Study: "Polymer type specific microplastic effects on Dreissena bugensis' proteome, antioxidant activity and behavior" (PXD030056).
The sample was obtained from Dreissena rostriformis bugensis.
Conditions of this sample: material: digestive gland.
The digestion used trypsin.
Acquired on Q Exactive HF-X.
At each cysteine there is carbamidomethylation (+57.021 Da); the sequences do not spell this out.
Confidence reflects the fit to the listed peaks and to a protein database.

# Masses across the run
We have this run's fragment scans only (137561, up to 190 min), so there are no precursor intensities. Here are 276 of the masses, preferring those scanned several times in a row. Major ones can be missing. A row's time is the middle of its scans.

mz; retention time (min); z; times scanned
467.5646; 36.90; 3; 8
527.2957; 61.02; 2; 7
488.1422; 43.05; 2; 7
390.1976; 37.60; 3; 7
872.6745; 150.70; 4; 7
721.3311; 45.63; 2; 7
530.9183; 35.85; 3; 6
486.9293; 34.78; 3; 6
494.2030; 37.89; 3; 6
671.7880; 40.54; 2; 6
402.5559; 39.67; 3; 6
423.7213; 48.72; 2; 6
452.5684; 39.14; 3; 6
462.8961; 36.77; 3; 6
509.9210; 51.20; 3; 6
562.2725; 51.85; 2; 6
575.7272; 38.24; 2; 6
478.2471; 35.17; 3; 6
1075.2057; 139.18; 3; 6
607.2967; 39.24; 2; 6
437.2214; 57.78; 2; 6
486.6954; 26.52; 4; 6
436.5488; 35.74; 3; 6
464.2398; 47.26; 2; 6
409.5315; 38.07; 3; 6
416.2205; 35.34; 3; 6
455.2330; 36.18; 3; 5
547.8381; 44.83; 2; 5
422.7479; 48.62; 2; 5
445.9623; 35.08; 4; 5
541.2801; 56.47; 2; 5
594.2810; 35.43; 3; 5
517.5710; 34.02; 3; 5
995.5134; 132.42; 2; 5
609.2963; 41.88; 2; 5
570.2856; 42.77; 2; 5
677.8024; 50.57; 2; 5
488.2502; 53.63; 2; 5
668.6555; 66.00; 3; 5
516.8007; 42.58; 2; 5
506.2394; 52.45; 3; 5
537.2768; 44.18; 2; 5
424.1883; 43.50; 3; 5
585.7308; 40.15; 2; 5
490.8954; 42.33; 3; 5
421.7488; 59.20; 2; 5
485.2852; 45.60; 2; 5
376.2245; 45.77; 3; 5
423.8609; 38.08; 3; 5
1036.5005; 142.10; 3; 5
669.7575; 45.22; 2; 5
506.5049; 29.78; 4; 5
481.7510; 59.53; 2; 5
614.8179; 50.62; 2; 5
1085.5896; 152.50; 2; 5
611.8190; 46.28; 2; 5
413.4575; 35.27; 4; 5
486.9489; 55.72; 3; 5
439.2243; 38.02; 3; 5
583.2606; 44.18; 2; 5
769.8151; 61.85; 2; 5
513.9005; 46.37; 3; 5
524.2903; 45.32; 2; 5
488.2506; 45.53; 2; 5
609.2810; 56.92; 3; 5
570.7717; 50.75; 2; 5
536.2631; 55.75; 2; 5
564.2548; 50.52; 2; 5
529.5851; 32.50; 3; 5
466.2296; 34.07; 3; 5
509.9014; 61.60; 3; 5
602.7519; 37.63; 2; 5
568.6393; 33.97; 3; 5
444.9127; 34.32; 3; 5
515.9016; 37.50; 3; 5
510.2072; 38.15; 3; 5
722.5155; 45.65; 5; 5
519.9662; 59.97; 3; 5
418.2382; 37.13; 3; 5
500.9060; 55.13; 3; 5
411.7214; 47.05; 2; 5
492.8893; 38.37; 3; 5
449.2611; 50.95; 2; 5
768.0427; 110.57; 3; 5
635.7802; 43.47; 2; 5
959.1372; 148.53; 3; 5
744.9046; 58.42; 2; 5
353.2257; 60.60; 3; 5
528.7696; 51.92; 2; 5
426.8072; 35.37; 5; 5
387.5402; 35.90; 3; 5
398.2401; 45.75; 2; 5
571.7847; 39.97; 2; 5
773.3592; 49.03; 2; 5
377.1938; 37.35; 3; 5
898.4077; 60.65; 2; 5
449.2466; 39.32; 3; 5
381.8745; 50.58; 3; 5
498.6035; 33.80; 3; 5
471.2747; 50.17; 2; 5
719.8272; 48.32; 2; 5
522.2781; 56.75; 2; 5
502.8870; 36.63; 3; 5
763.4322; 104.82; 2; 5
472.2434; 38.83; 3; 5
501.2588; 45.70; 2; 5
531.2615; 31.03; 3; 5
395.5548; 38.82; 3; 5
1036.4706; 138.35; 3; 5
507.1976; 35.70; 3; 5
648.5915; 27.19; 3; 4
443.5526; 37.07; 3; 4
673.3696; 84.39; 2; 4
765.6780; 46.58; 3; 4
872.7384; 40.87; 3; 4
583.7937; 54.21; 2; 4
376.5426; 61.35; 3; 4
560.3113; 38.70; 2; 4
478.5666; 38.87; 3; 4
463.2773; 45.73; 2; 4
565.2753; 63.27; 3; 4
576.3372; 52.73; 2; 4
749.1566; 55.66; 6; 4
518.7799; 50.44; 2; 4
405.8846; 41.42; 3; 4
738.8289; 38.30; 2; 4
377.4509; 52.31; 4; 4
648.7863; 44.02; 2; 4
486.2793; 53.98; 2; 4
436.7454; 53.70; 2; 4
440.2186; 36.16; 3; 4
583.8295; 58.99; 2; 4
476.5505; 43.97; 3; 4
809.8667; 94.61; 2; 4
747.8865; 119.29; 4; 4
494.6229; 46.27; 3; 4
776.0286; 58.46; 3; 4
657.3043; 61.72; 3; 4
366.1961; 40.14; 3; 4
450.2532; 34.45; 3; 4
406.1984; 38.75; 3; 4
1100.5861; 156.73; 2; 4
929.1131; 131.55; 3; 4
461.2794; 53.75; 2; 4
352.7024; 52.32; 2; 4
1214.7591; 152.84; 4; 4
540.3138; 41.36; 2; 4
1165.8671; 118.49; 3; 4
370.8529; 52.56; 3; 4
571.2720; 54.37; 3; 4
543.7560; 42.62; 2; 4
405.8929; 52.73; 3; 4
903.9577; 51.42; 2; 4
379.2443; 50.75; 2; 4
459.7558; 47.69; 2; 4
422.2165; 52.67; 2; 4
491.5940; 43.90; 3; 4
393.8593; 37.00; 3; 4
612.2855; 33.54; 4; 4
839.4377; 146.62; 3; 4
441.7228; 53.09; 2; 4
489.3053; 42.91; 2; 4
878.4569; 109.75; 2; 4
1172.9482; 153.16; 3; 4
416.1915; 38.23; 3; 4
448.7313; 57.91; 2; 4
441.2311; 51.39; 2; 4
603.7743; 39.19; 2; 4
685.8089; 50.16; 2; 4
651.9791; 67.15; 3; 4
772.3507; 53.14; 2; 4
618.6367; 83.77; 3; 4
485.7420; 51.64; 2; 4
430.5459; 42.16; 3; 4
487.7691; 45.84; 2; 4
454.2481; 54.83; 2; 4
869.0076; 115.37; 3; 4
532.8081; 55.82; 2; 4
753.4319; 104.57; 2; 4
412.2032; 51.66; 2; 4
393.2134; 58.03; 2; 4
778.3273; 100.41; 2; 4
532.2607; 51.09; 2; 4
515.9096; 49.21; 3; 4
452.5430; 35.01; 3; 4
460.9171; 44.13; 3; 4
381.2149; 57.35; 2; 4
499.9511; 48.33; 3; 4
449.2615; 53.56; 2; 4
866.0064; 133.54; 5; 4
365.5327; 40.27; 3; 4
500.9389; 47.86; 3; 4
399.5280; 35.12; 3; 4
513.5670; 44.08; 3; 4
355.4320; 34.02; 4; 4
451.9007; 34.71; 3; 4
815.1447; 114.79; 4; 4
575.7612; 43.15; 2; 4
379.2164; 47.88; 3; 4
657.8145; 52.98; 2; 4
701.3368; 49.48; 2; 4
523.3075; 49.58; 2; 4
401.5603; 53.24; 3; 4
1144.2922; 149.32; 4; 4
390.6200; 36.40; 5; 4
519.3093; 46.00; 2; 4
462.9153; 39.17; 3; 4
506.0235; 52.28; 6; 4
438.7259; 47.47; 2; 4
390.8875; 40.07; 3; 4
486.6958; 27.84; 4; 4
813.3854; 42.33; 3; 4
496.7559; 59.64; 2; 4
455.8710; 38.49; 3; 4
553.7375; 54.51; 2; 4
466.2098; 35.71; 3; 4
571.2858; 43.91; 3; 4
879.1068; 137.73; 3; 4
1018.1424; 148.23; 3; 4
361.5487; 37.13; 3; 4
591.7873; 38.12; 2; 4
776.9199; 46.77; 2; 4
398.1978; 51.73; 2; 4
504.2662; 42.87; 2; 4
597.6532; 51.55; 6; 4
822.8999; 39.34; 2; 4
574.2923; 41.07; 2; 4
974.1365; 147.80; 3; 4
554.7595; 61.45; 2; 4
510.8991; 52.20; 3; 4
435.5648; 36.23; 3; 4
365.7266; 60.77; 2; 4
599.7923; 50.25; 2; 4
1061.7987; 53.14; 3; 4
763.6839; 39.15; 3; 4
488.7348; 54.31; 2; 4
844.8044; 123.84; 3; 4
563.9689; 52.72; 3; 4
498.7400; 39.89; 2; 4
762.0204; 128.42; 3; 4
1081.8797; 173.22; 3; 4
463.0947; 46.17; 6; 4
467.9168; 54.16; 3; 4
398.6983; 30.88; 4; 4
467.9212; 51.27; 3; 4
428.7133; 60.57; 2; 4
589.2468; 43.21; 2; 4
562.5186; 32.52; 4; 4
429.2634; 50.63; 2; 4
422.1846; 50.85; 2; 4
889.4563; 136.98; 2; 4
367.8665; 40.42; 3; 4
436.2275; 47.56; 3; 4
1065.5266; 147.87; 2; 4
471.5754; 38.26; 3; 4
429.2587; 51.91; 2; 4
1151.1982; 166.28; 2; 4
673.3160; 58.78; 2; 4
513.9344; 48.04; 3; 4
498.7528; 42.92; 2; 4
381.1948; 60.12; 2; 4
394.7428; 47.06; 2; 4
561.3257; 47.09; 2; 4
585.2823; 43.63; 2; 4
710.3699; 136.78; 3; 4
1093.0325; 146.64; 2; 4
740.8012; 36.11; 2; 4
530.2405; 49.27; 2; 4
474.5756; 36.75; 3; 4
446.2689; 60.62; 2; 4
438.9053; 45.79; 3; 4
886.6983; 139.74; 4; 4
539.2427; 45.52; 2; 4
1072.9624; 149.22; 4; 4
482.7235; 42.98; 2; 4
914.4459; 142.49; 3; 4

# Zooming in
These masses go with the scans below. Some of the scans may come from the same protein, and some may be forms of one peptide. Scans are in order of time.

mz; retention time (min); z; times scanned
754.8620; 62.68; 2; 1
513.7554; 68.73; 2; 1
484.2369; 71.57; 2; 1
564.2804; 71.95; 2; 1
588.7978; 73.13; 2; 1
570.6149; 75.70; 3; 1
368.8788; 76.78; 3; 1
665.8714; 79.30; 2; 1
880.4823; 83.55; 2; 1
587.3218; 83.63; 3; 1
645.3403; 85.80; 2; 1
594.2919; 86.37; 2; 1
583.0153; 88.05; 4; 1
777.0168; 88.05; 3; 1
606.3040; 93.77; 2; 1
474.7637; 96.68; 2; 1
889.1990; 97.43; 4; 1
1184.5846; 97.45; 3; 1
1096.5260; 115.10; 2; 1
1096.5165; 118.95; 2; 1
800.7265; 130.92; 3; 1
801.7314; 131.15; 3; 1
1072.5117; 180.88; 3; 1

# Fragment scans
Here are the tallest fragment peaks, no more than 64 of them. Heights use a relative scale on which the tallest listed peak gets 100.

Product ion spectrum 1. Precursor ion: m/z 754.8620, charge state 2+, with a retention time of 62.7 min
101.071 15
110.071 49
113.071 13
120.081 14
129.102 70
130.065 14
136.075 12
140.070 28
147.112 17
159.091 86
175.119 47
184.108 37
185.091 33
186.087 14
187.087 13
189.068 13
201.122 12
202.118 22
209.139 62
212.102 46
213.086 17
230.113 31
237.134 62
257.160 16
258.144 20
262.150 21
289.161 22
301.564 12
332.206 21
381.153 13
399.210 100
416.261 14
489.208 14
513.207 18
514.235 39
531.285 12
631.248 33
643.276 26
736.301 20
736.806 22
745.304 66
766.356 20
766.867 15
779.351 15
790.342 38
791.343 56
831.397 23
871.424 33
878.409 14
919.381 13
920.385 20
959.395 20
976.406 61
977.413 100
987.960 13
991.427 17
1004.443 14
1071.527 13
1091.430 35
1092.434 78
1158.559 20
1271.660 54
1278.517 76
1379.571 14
Proposed sequence: none found

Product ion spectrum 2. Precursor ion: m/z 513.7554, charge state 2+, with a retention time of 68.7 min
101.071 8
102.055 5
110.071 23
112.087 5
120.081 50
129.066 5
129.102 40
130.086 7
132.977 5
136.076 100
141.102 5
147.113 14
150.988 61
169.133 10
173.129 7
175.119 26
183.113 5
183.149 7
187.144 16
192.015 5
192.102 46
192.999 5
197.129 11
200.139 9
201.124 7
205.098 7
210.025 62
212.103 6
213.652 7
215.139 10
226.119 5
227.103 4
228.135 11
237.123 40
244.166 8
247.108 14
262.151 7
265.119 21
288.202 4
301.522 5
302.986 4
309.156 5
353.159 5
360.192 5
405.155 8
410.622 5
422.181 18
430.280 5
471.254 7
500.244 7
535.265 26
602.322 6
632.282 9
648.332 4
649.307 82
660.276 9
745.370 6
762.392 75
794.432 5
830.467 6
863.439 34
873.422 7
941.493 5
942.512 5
Proposed sequence: YTINLCSR
Confidence: 99%
Fragment assignments:
175.119 y1
262.151 y2
422.181 y3
535.265 y4
649.307 y5
762.392 y6
863.439 y7
265.119 b2
405.155 y3-NH3
632.282 y5-NH3
745.370 y6-NH3
247.108 b2-H2O
360.192 b3-H2O
237.123 a2
187.144 int(TI-CO)
197.129 int(TI-H2O)
200.139 int(IN-CO)
215.139 int(TI)
228.135 int(IN)
112.087 R-NH3 immonium
136.076 Y immonium

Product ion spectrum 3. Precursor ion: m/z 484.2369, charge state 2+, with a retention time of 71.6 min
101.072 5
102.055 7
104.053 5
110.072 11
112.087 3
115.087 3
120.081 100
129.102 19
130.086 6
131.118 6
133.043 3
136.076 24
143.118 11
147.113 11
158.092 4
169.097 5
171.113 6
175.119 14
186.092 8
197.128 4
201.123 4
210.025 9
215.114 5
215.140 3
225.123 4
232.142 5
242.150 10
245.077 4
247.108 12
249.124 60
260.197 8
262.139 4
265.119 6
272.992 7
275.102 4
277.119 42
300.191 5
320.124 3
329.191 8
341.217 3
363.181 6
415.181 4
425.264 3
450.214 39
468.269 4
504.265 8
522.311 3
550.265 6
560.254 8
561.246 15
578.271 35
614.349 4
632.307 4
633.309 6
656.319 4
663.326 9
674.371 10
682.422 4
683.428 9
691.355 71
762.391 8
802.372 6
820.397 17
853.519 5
Proposed sequence: FELQSMGR
Confidence: 99%
Fragment assignments:
175.119 y1
232.142 y2
363.181 y3
450.214 y4
578.271 y5
691.355 y6
820.397 y7
277.119 b2
158.092 y1-NH3
215.114 y2-NH3
561.246 y5-NH3
249.124 a2
242.150 int(LQ)
101.072 Q immonium
102.055 E immonium
104.053 M immonium
112.087 R-NH3 immonium
120.081 F immonium

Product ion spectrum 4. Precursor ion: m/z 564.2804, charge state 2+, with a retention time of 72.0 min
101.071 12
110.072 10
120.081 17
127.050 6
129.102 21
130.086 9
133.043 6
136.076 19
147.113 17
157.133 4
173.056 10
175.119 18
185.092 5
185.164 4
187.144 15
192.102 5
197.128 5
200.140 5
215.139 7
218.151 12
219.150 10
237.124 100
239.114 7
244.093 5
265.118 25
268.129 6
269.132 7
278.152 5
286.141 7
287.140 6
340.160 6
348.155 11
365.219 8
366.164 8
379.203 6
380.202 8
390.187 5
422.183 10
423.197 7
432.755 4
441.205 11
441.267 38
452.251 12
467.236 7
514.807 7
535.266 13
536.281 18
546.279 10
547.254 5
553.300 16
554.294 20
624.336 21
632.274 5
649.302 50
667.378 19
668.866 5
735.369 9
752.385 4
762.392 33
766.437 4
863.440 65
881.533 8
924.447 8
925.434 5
Relative to scan 2, this peptide measures about 101.05 Da heavier. Shared peaks include that scan's y1, y3, y4, y5, y6 and y7. Moved by the same mass: scan 2's b2 to 366.164 (b3 here).
Proposed sequence: TYTINLCSR
Confidence: 99%
Fragment assignments:
175.119 y1
422.183 y3
535.266 y4
649.302 y5
762.392 y6
863.440 y7
265.118 b2
366.164 b3
348.155 b3-H2O
237.124 a2
187.144 int(TI-CO)
197.128 int(TI-H2O)
215.139 int(TI)
133.043 C(cam) immonium
136.076 Y immonium
Apparently also in the isolation window: TTHTLLVGDQATSFAK (3+, m/z 563.97): y1 147.113, y2 218.151, b3 340.160, y3 365.219, y4 452.251, y5 553.300, b5 554.294, y6 624.336, b6 667.378, y9 924.447

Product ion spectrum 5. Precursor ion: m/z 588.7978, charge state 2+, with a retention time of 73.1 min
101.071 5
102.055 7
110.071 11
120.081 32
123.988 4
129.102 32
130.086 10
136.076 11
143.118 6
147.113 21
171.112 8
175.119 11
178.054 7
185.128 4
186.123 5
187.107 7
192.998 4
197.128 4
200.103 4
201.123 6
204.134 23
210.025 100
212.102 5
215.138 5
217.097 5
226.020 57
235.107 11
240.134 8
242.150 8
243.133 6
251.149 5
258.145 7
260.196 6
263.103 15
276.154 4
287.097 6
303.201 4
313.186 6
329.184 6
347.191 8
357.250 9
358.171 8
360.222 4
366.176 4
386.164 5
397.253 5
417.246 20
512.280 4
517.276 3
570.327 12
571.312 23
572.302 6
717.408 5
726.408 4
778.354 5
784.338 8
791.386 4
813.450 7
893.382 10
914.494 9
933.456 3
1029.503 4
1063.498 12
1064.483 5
Proposed sequence: FDTSTLDHLK
Confidence: 99%
Fragment assignments:
147.113 y1
260.196 y2
397.253 y3
512.280 y4
313.186 y5²⁺
726.408 y6
813.450 y7
914.494 y8
1029.503 y9
263.103 b2
129.102 y1-H2O
130.086 y1-NH3
235.107 a2
366.176 int(LDH)
110.071 H immonium
120.081 F immonium

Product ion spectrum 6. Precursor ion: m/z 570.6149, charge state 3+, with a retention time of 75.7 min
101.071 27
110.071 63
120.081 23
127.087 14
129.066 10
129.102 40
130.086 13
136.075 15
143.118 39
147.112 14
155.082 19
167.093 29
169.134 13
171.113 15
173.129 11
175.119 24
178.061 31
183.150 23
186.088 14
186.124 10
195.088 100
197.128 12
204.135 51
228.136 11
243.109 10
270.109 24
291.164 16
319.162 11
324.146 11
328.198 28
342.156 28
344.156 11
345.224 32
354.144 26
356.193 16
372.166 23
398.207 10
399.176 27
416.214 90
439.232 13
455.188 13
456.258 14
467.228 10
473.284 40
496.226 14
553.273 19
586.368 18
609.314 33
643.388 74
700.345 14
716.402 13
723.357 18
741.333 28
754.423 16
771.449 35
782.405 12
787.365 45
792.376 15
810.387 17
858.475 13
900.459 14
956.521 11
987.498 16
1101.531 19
Proposed sequence: not identified

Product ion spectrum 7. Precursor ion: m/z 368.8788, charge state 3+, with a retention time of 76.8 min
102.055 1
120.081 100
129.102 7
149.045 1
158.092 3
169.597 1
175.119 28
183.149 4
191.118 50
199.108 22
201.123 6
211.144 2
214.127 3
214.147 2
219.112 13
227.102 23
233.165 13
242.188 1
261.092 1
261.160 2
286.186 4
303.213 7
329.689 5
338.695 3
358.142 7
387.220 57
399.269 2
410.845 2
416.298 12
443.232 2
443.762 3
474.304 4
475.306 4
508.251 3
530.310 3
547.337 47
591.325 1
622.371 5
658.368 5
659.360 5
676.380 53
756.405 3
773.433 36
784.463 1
Proposed sequence: AFLPEMIKR
Confidence: 99%
Fragment assignments:
175.119 y1
303.213 y2
416.298 y3
547.337 y4
676.380 y5
338.695 y5²⁺
773.433 y6
387.220 y6²⁺
443.762 y7²⁺
219.112 b2
158.092 y1-NH3
286.186 y2-NH3
399.269 y3-NH3
530.310 y4-NH3
658.368 y5-H2O
659.360 y5-NH3
329.689 y5-H2O²⁺
756.405 y6-NH3
191.118 a2
183.149 int(LP-CO)
199.108 int(PE-CO)
211.144 int(LP)
227.102 int(PE)
233.165 int(FL-CO)
242.188 int(IK)
261.092 int(EM)
261.160 int(FL)
358.142 int(PEM)
102.055 E immonium
120.081 F immonium

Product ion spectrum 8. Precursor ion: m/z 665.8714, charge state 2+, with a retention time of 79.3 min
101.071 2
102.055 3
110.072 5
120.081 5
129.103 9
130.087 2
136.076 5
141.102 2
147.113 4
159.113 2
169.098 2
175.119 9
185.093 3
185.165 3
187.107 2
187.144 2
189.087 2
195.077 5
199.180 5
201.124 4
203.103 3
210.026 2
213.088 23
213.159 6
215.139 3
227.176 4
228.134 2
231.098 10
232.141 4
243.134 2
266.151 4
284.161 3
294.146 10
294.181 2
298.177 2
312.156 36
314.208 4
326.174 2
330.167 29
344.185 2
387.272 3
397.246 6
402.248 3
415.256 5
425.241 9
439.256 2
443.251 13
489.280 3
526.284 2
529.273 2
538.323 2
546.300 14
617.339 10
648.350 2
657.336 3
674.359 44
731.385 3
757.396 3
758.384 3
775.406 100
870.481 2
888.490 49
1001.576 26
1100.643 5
Proposed sequence: ETVLITGAGSGIGR
Confidence: 99%
Fragment assignments:
175.119 y1
232.141 y2
402.248 y4
489.280 y5
546.300 y6
617.339 y7
674.359 y8
775.406 y9
888.490 y10
1001.576 y11
1100.643 y12
231.098 b2
330.167 b3
443.251 b4
529.273 y6-NH3
657.336 y8-NH3
757.396 y9-H2O
758.384 y9-NH3
870.481 y10-H2O
213.088 b2-H2O
312.156 b3-H2O
425.241 b4-H2O
538.323 b5-H2O
102.055 a1
203.103 a2
415.256 a4
185.165 int(VL-CO)
187.144 int(IT-CO)
199.180 int(LI-CO)
201.124 int(TV)
213.159 int(VL)
215.139 int(IT)
227.176 int(LI)
228.134 int(GIG)
314.208 int(TVL)

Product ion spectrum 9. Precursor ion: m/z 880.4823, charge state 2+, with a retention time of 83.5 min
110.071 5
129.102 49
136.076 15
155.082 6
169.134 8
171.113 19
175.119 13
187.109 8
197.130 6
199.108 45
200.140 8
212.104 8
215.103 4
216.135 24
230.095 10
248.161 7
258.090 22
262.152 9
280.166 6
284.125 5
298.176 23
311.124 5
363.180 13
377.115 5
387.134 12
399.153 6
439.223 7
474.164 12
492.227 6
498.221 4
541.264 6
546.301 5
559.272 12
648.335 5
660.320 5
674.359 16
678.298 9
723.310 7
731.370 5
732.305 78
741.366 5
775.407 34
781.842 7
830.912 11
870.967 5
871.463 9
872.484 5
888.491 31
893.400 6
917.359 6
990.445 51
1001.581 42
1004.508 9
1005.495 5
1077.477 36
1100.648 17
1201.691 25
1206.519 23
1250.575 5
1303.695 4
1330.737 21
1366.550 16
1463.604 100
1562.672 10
Compared with scan 8, this peptide measures about 429.22 Da heavier. The peaks in common include that scan's y1, y6, y8, y9, y10, y11 and y12. Shifted by that mass: that scan's b2 to 660.320 (b6 here).
Proposed sequence: DVSKETVLITGAGSGIGR
Confidence: 99%
Fragment assignments:
175.119 y1
546.301 y6
674.359 y8
775.407 y9
888.491 y10
1001.581 y11
1100.648 y12
1201.691 y13
1330.737 y14
215.103 b2
559.272 b5
660.320 b6
284.125 b3-H2O
541.264 b5-H2O
187.109 a2

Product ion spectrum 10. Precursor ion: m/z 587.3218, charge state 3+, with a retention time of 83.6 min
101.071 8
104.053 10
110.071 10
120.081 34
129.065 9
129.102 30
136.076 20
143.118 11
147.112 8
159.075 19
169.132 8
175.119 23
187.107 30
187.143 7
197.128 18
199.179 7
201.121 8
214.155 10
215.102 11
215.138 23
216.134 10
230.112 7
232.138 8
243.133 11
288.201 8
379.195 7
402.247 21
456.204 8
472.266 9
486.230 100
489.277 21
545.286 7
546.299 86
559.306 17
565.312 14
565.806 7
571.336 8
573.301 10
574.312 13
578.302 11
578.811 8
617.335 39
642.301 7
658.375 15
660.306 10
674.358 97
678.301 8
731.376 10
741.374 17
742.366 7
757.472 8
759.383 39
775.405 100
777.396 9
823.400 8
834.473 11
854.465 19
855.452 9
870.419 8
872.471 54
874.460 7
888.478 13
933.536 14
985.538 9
Same neutral mass as scan 9, in a different charge state and at about the same time. Recurring here: that scan's b2, y1, y6, y8 and y9.
Proposed sequence: DVSKETVLITGAGSGIGR
Confidence: 99%
Fragment assignments:
175.119 y1
232.138 y2
402.247 y4
489.277 y5
546.299 y6
617.335 y7
674.358 y8
775.405 y9
215.102 b2
759.383 b7
872.471 b8
642.301 b6-H2O
741.374 b7-H2O
742.366 b7-NH3
854.465 b8-H2O
855.452 b8-NH3
187.107 a2
101.071 int(GA-CO)
129.065 int(GA)
159.075 int(TG)
187.143 int(IT-CO)
197.128 int(IT-H2O)
201.121 int(TV)
215.138 int(IT)
216.134 int(SK)
230.112 int(TGA)

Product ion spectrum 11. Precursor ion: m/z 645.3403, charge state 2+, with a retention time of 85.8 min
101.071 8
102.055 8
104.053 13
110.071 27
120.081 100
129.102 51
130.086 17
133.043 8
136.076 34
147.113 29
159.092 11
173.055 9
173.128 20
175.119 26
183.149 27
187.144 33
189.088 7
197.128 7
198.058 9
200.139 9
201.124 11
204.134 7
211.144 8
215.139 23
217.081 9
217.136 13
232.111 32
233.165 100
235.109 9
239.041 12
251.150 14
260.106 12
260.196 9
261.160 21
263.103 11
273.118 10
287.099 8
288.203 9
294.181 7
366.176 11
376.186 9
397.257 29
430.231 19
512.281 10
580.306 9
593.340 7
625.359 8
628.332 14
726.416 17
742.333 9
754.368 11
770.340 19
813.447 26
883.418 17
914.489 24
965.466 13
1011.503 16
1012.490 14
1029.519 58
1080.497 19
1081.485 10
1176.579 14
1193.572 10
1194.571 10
Against scan 5, the neutral mass is about 113.08 Da heavier. Recurring here: that scan's y1, y2, y3, y4, y6, y7, y8 and y9. Moved by the same mass: scan 5's b2 to 376.186 (b3 here).
Proposed sequence: LFDTSTLDHLK
Confidence: 99%
Fragment assignments:
147.113 y1
260.196 y2
397.257 y3
512.281 y4
625.359 y5
726.416 y6
813.447 y7
914.489 y8
1029.519 y9
1176.579 y10
261.160 b2
376.186 b3
129.102 y1-H2O
130.086 y1-NH3
1011.503 y9-H2O
1012.490 b9-H2O
233.165 a2
187.144 int(TL-CO)
189.088 int(TS)
197.128 int(TL-H2O)
215.139 int(TL)
217.081 int(DT)
235.109 int(FD-CO)
251.150 int(HL)
263.103 int(FD)
366.176 int(LDH)
110.071 H immonium
120.081 F immonium

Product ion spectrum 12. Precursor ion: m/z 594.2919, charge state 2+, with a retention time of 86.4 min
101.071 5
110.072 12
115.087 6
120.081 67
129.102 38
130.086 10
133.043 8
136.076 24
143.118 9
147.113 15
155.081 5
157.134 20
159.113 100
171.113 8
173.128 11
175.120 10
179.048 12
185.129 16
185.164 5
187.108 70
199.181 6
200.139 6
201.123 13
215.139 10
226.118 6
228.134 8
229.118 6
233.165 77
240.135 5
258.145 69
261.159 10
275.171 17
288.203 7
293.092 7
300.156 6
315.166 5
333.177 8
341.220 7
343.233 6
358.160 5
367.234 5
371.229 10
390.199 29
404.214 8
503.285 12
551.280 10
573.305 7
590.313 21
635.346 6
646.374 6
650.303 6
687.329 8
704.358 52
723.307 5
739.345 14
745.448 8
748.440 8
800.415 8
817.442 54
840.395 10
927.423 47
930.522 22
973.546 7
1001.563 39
Proposed sequence: FISTGMFEGAK
Confidence: 99%
Fragment assignments:
147.113 y1
275.171 y3
404.214 y4
551.280 y5
739.345 y7
840.395 y8
927.423 y9
261.159 b2
129.102 y1-H2O
130.086 y1-NH3
200.139 y2-H2O
201.123 y2-NH3
258.145 y3-NH3
233.165 a2
120.081 F immonium

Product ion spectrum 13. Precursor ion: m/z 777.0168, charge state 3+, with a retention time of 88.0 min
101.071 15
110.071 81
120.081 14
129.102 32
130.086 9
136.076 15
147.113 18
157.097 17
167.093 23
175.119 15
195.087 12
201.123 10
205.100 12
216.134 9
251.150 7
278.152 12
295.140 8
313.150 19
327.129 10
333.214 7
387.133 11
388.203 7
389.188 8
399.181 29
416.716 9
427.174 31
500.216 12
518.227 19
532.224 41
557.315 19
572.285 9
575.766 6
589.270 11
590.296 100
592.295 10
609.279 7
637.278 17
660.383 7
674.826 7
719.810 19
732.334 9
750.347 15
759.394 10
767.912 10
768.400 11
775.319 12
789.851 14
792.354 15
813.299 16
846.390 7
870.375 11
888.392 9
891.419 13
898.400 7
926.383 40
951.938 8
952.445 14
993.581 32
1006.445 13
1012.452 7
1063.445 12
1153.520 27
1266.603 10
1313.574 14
Proposed sequence: TMGHPCEIHIFDVSDPSQMK
Confidence: 99%
Fragment assignments:
147.113 y1
278.152 y2
590.296 y5
792.354 y7
891.419 y8
1006.445 y9
1153.520 y10
1266.603 y11
951.938 y16²⁺
427.174 b4
813.299 b7
926.383 b8
1063.445 b9
532.224 b9²⁺
719.810 b12²⁺
870.375 b15²⁺
129.102 y1-H2O
130.086 y1-NH3
388.203 y3-H2O
389.188 y3-NH3
572.285 y5-H2O
775.319 y7-NH3
205.100 a2
399.181 a4
167.093 int(GH-CO)
195.087 int(GH)
251.150 int(IH)
295.140 int(PSQ-H2O)
313.150 int(PSQ)
387.133 int(PCE)
500.216 int(PCEI)
637.278 int(PCEIH)
101.071 Q immonium
110.071 H immonium
120.081 F immonium
952.445 y16²⁺+i

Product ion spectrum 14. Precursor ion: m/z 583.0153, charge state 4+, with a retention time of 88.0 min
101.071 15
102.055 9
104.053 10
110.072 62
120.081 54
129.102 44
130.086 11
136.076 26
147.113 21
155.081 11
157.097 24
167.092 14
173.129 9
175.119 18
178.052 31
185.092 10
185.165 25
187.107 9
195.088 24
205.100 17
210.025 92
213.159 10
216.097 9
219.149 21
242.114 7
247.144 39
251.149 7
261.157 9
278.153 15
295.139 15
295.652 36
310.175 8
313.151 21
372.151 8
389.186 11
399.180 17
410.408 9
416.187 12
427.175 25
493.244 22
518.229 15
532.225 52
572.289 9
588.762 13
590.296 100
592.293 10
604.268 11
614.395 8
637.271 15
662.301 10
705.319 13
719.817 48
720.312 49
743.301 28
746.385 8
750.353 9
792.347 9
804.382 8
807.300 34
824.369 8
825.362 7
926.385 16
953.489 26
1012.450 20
Same neutral mass as scan 13, in a different charge state and at about the same time. Recurring here: scan 13's b4, b8, b9²⁺, b12²⁺, y1, y2, y5 and y7.
Proposed sequence: TMGHPCEIHIFDVSDPSQMK
Confidence: 99%
Fragment assignments:
147.113 y1
278.153 y2
493.244 y4
590.296 y5
295.652 y5²⁺
705.319 y6
792.347 y7
427.175 b4
926.385 b8
532.225 b9²⁺
588.762 b10²⁺
662.301 b11²⁺
719.817 b12²⁺
129.102 y1-H2O
130.086 y1-NH3
389.186 y3-NH3
572.289 y5-H2O
205.100 a2
399.180 a4
157.097 int(PS-CO)
167.092 int(GH-CO)
185.092 int(PS)
187.107 int(VS)
195.088 int(GH)
216.097 int(SQ)
251.149 int(IH)
261.157 int(IF)
295.139 int(PSQ-H2O)
313.151 int(PSQ)
637.271 int(PCEIH)
101.071 Q immonium
102.055 E immonium
104.053 M immonium
110.072 H immonium
120.081 F immonium
720.312 b12²⁺+i

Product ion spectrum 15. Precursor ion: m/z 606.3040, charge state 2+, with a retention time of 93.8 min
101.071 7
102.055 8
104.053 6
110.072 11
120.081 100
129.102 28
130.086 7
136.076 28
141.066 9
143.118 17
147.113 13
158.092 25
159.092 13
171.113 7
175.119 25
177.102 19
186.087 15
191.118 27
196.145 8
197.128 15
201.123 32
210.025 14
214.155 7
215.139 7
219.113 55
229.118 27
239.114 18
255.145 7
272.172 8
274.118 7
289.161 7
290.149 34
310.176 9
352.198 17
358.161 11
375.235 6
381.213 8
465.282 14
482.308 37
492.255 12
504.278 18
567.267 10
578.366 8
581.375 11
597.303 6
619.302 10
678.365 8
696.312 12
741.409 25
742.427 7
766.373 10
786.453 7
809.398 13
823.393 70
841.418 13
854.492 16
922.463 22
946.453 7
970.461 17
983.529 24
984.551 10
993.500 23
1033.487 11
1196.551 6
Proposed sequence: FAAVGFDESLR
Confidence: 99%
Fragment assignments:
175.119 y1
375.235 y3
504.278 y4
619.302 y5
766.373 y6
823.393 y7
922.463 y8
993.500 y9
219.113 b2
290.149 b3
158.092 y1-NH3
191.118 a2
597.303 precursor-H2O²⁺
102.055 E immonium
120.081 F immonium

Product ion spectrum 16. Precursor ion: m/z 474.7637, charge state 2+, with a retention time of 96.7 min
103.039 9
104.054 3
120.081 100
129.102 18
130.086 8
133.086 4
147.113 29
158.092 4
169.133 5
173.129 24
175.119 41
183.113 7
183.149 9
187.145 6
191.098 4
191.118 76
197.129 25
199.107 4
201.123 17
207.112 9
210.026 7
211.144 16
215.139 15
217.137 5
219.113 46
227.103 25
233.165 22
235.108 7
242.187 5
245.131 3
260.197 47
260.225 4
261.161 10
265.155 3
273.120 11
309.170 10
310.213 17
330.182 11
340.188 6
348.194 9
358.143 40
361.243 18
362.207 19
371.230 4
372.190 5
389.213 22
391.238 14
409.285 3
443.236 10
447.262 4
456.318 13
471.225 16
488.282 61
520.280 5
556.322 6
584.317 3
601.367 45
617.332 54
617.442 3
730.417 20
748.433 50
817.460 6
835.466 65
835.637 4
Compared with scan 7, this peptide measures about 156.10 Da lighter. Recurring here: scan 7's b2. Moved by the same mass: that scan's y2 to 147.113 (y1 here), y3 to 260.197 (y2 here), y4 to 391.238 (y3 here), y5 to 520.280 (y4 here), y6 to 617.332 (y5 here).
Proposed sequence: AFLPEMIK
Confidence: 99%
Fragment assignments:
147.113 y1
260.197 y2
391.238 y3
520.280 y4
617.332 y5
309.170 y5²⁺
730.417 y6
219.113 b2
129.102 y1-H2O
130.086 y1-NH3
242.187 y2-H2O
191.118 a2
340.188 int(LPE)
358.143 int(PEM)
471.225 int(LPEM)
104.054 M immonium
120.081 F immonium

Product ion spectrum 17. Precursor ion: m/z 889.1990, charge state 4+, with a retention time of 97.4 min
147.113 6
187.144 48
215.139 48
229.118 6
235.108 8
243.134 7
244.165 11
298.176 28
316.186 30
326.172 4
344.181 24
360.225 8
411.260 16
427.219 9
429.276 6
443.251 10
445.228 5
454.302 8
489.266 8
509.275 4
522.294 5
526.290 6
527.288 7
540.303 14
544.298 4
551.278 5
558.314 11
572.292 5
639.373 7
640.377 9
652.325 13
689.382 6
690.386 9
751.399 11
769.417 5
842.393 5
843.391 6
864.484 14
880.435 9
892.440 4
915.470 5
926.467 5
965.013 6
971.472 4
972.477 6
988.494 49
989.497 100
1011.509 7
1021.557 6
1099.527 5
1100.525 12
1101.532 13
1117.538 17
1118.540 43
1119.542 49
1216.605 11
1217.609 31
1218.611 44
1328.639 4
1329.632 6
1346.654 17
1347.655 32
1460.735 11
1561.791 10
Proposed sequence: TERPVNSAALSPLQEHVVLGGGQEAMEVTTSSTR picked at isotope +2
Confidence: 55%
Alternative assignments: LTTLDLESNMITDVSYFFKEM(+15.99)TTLTQLNLR (5%)
Fragment assignments for the leading candidate:
551.278 y5
652.325 y6
751.399 y7
880.435 y8
926.467 b9
915.470 b17²⁺
965.013 b18²⁺
1021.557 b19²⁺
971.472 y19-NH3²⁺
1099.527 y21-H2O²⁺

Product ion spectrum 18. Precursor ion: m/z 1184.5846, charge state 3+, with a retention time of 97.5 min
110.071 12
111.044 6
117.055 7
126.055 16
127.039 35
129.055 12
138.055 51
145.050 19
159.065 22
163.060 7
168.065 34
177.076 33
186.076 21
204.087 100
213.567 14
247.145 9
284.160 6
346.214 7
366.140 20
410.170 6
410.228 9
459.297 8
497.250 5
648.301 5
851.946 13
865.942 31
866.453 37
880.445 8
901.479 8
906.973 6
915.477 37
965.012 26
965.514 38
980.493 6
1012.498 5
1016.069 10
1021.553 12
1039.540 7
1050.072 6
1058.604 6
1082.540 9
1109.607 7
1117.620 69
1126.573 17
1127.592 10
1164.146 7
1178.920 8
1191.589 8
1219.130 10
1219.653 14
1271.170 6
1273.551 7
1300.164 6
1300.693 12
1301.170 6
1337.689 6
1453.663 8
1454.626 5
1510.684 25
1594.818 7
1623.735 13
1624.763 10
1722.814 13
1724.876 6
Proposed sequence: TERPVNSAALSPLQEHVVLGGGQEAMEVTTSSTR
Confidence: 90%
Fragment assignments:
880.445 y8
1453.663 y14
1510.684 y15
1623.735 y16
1722.814 y17
1039.540 b10
1126.573 b11
865.942 b16²⁺
915.477 b17²⁺
965.012 b18²⁺
1021.553 b19²⁺
1050.072 b20²⁺
1271.170 b25²⁺
906.973 b17-NH3²⁺
1178.920 precursor-NH3³⁺
110.071 H immonium
965.514 b18²⁺+i

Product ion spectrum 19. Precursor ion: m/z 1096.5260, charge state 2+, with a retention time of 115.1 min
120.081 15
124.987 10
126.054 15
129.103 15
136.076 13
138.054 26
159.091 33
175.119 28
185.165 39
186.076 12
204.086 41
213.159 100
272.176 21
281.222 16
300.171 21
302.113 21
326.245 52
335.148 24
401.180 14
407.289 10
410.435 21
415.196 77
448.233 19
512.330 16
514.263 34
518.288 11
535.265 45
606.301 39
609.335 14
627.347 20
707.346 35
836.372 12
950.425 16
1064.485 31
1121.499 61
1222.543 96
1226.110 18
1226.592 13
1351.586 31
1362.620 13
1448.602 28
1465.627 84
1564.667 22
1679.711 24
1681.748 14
Proposed sequence: LVLWDVNETGNDETASLCR
Confidence: 90%
Fragment assignments:
175.119 y1
335.148 y2
448.233 y3
535.265 y4
606.301 y5
707.346 y6
213.159 b2
326.245 b3
627.347 b5
1448.602 y13-H2O
609.335 b5-H2O
185.165 a2
401.180 int(WDV)
415.196 int(LWD)
514.263 int(VLWD)
159.091 W immonium

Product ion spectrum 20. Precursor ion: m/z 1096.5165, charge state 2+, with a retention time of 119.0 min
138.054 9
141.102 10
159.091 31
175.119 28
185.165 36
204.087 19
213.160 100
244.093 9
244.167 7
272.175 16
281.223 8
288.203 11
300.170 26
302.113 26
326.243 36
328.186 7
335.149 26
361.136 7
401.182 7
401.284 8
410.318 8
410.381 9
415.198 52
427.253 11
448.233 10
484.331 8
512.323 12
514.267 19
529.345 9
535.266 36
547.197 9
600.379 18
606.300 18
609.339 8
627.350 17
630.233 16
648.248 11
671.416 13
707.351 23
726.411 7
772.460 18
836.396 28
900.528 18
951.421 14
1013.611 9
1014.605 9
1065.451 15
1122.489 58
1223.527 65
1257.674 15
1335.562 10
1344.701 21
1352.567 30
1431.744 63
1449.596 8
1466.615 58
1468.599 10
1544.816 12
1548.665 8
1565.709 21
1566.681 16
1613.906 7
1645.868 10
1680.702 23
The same precursor as scan 19, but 4 min later. Recurring here: scan 19's b3, b5, y1, y2, y3, y4, y5 and y6.
Proposed sequence: LVLWDVNETGNDETASLCR
Confidence: 99%
Fragment assignments:
175.119 y1
335.149 y2
448.233 y3
535.266 y4
606.300 y5
707.351 y6
836.396 y7
951.421 y8
1122.489 y10
1223.527 y11
1352.567 y12
1466.615 y13
1680.702 y15
213.160 b2
326.243 b3
512.323 b4
627.350 b5
726.411 b6
1449.596 y13-NH3
1548.665 y14-NH3
609.339 b5-H2O
185.165 a2
484.331 a4
244.093 int(NE)
272.175 int(LW-CO)
300.170 int(LW)
302.113 int(WD)
401.182 int(WDV)
415.198 int(LWD)
514.267 int(VLWD)
159.091 W immonium

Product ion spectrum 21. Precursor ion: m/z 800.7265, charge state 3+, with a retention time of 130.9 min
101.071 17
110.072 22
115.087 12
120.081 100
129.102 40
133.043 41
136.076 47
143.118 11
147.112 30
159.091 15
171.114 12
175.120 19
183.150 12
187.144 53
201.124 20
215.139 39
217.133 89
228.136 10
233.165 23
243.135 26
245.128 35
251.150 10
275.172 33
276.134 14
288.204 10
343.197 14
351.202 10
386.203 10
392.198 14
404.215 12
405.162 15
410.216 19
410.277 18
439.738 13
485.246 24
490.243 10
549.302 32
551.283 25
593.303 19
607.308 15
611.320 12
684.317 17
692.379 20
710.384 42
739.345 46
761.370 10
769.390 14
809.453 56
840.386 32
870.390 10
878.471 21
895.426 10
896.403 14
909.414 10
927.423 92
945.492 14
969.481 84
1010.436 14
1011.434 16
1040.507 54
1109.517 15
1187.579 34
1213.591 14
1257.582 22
Compared with scan 12, the neutral mass is about 1212.59 Da heavier. The peaks in common include scan 12's y1, y3, y4, y5, y7, y8 and y9.
Proposed sequence: TGIHTTVVCPFFISTGMFEGAK
Confidence: 99%
Fragment assignments:
147.112 y1
275.172 y3
404.215 y4
551.283 y5
739.345 y7
840.386 y8
927.423 y9
1040.507 y10
1187.579 y11
895.426 y16²⁺
611.320 b6
710.384 b7
809.453 b8
969.481 b9
485.246 b9²⁺
1213.591 b11
607.308 b11²⁺
129.102 y1-H2O
201.124 y2-NH3
386.203 y4-H2O
909.414 y9-H2O
593.303 b6-H2O
692.379 b7-H2O
143.118 int(GI-CO)
171.114 int(GI)
217.133 int(PF-CO)
245.128 int(PF)
251.150 int(IH)
392.198 int(PFF)
405.162 int(CPF)
110.072 H immonium
120.081 F immonium
133.043 C(cam) immonium

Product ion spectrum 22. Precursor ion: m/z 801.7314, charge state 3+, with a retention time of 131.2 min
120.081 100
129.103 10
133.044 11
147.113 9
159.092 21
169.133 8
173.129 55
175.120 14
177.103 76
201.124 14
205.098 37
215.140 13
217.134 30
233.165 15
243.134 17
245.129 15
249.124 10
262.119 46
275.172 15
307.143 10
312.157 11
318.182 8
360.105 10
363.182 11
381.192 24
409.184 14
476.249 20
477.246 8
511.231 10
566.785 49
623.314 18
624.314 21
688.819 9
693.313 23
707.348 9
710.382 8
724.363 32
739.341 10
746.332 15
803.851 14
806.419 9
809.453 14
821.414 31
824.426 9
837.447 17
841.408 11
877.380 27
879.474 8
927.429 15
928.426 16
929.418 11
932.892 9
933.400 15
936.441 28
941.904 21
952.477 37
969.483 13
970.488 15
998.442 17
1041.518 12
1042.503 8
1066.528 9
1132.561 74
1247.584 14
Proposed sequence: TGIHTTVVCPFFISTGMFEGAK picked at isotope +3
Confidence: 85%
Fragment assignments:
147.113 y1
275.172 y3
739.341 y7
927.429 y9
710.382 b7
809.453 b8
969.483 b9
1066.528 b10
129.103 y1-H2O
201.124 y2-NH3
707.348 y13-H2O²⁺
120.081 F immonium
133.044 C(cam) immonium
928.426 y9+i
970.488 b9+i

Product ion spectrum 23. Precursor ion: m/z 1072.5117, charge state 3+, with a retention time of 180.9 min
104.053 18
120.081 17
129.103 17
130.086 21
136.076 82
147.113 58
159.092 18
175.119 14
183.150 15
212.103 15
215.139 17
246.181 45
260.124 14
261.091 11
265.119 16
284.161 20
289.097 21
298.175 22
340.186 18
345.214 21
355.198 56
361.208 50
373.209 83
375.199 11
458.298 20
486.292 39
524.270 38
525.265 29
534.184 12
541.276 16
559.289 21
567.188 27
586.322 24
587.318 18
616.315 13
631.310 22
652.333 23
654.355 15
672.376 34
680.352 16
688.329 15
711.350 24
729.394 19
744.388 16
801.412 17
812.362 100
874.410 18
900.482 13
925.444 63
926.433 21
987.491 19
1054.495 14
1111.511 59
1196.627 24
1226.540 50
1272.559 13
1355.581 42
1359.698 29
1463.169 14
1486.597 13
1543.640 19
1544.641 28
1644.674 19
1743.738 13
Proposed sequence: ITSAIWGPLEQYIVTGMEDGEICQYDVK
Confidence: 99%
Fragment assignments:
147.113 y1
246.181 y2
361.208 y3
524.270 y4
652.333 y5
812.362 y6
925.444 y7
1054.495 y8
1111.511 y9
1226.540 y10
1355.581 y11
1543.640 y13
1644.674 y14
215.139 b2
373.209 b4
486.292 b5
672.376 b6
729.394 b7
1196.627 b11
1359.698 b12
129.103 y1-H2O
130.086 y1-NH3
284.161 b3-H2O
355.198 b4-H2O
654.355 b6-H2O
345.214 a4
458.298 a5
260.124 int(TSA)
261.091 int(ME)
289.097 int(CQ)
340.186 int(PLE)
567.188 int(CQYD)
631.310 int(PLEQY)
744.388 int(PLEQYI)
104.053 M immonium
136.076 Y immonium
159.092 W immonium
1544.641 y13+i

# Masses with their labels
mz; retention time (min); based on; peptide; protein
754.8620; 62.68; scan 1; not assigned; -
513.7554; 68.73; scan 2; YTINLCSR; Uncharacterized protein (A0A9D4DH12)
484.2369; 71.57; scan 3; FELQSMGR; Uncharacterized protein (A0A9D4DH12)
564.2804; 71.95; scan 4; TYTINLCSR; Uncharacterized protein (A0A9D4DH12)
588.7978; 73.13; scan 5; FDTSTLDHLK; Eukaryotic translation initiation factor 3 subunit I (A0A9D4HBJ0)
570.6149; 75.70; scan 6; not assigned; -
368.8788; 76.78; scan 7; AFLPEMIKR; Uncharacterized protein (A0A9D4DH12)
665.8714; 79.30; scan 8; ETVLITGAGSGIGR; Uncharacterized protein (A0A9D4DH12)
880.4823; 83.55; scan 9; DVSKETVLITGAGSGIGR; Uncharacterized protein (A0A9D4DH12)
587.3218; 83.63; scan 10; DVSKETVLITGAGSGIGR; Uncharacterized protein (A0A9D4DH12)
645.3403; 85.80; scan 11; LFDTSTLDHLK; Eukaryotic translation initiation factor 3 subunit I (A0A9D4HBJ0)
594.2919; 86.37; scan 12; FISTGMFEGAK; Uncharacterized protein (A0A9D4DH12)
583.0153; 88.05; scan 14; TMGHPCEIHIFDVSDPSQMK; Eukaryotic translation initiation factor 3 subunit I (A0A9D4HBJ0)
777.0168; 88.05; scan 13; TMGHPCEIHIFDVSDPSQMK; Eukaryotic translation initiation factor 3 subunit I (A0A9D4HBJ0)
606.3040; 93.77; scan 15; FAAVGFDESLR; Uncharacterized protein (A0A9D4DH12)
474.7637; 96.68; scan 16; AFLPEMIK; Uncharacterized protein (A0A9D4DH12)
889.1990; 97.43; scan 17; TERPVNSAALSPLQEHVVLGGGQEAMEVTTSSTR picked at isotope +2 (uncertain); Eukaryotic translation initiation factor 3 subunit I (A0A9D4HBJ0), if the peptide is right
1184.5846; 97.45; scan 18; TERPVNSAALSPLQEHVVLGGGQEAMEVTTSSTR; Eukaryotic translation initiation factor 3 subunit I (A0A9D4HBJ0)
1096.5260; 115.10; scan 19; LVLWDVNETGNDETASLCR; Uncharacterized protein (A0A9D4DH12)
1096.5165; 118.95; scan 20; LVLWDVNETGNDETASLCR; Uncharacterized protein (A0A9D4DH12)
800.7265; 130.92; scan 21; TGIHTTVVCPFFISTGMFEGAK; Uncharacterized protein (A0A9D4DH12)
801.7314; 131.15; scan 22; TGIHTTVVCPFFISTGMFEGAK picked at isotope +3; Uncharacterized protein (A0A9D4DH12)
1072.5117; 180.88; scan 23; ITSAIWGPLEQYIVTGMEDGEICQYDVK; Eukaryotic translation initiation factor 3 subunit I (A0A9D4HBJ0)

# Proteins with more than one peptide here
- Scans 2, 3, 4, 7, 8, 9, 10, 12, 15, 16, 19, 20, 21 and 22: 11 peptides of Uncharacterized protein (DPMN_183158, A0A9D4DH12, Dreissena polymorpha). These scans cover residues 40-57, 70-88, 96-104, 161-169 and 197-237 of its 311 residues.
- Scans 5, 11, 13, 14, 18 and 23: 5 peptides of Eukaryotic translation initiation factor 3 subunit I (DPMN_105001, A0A9D4HBJ0, Dreissena polymorpha). These scans cover residues 115-134, 149-176, 214-224 and 228-261 of its 325 residues. Scan 17 may belong here too.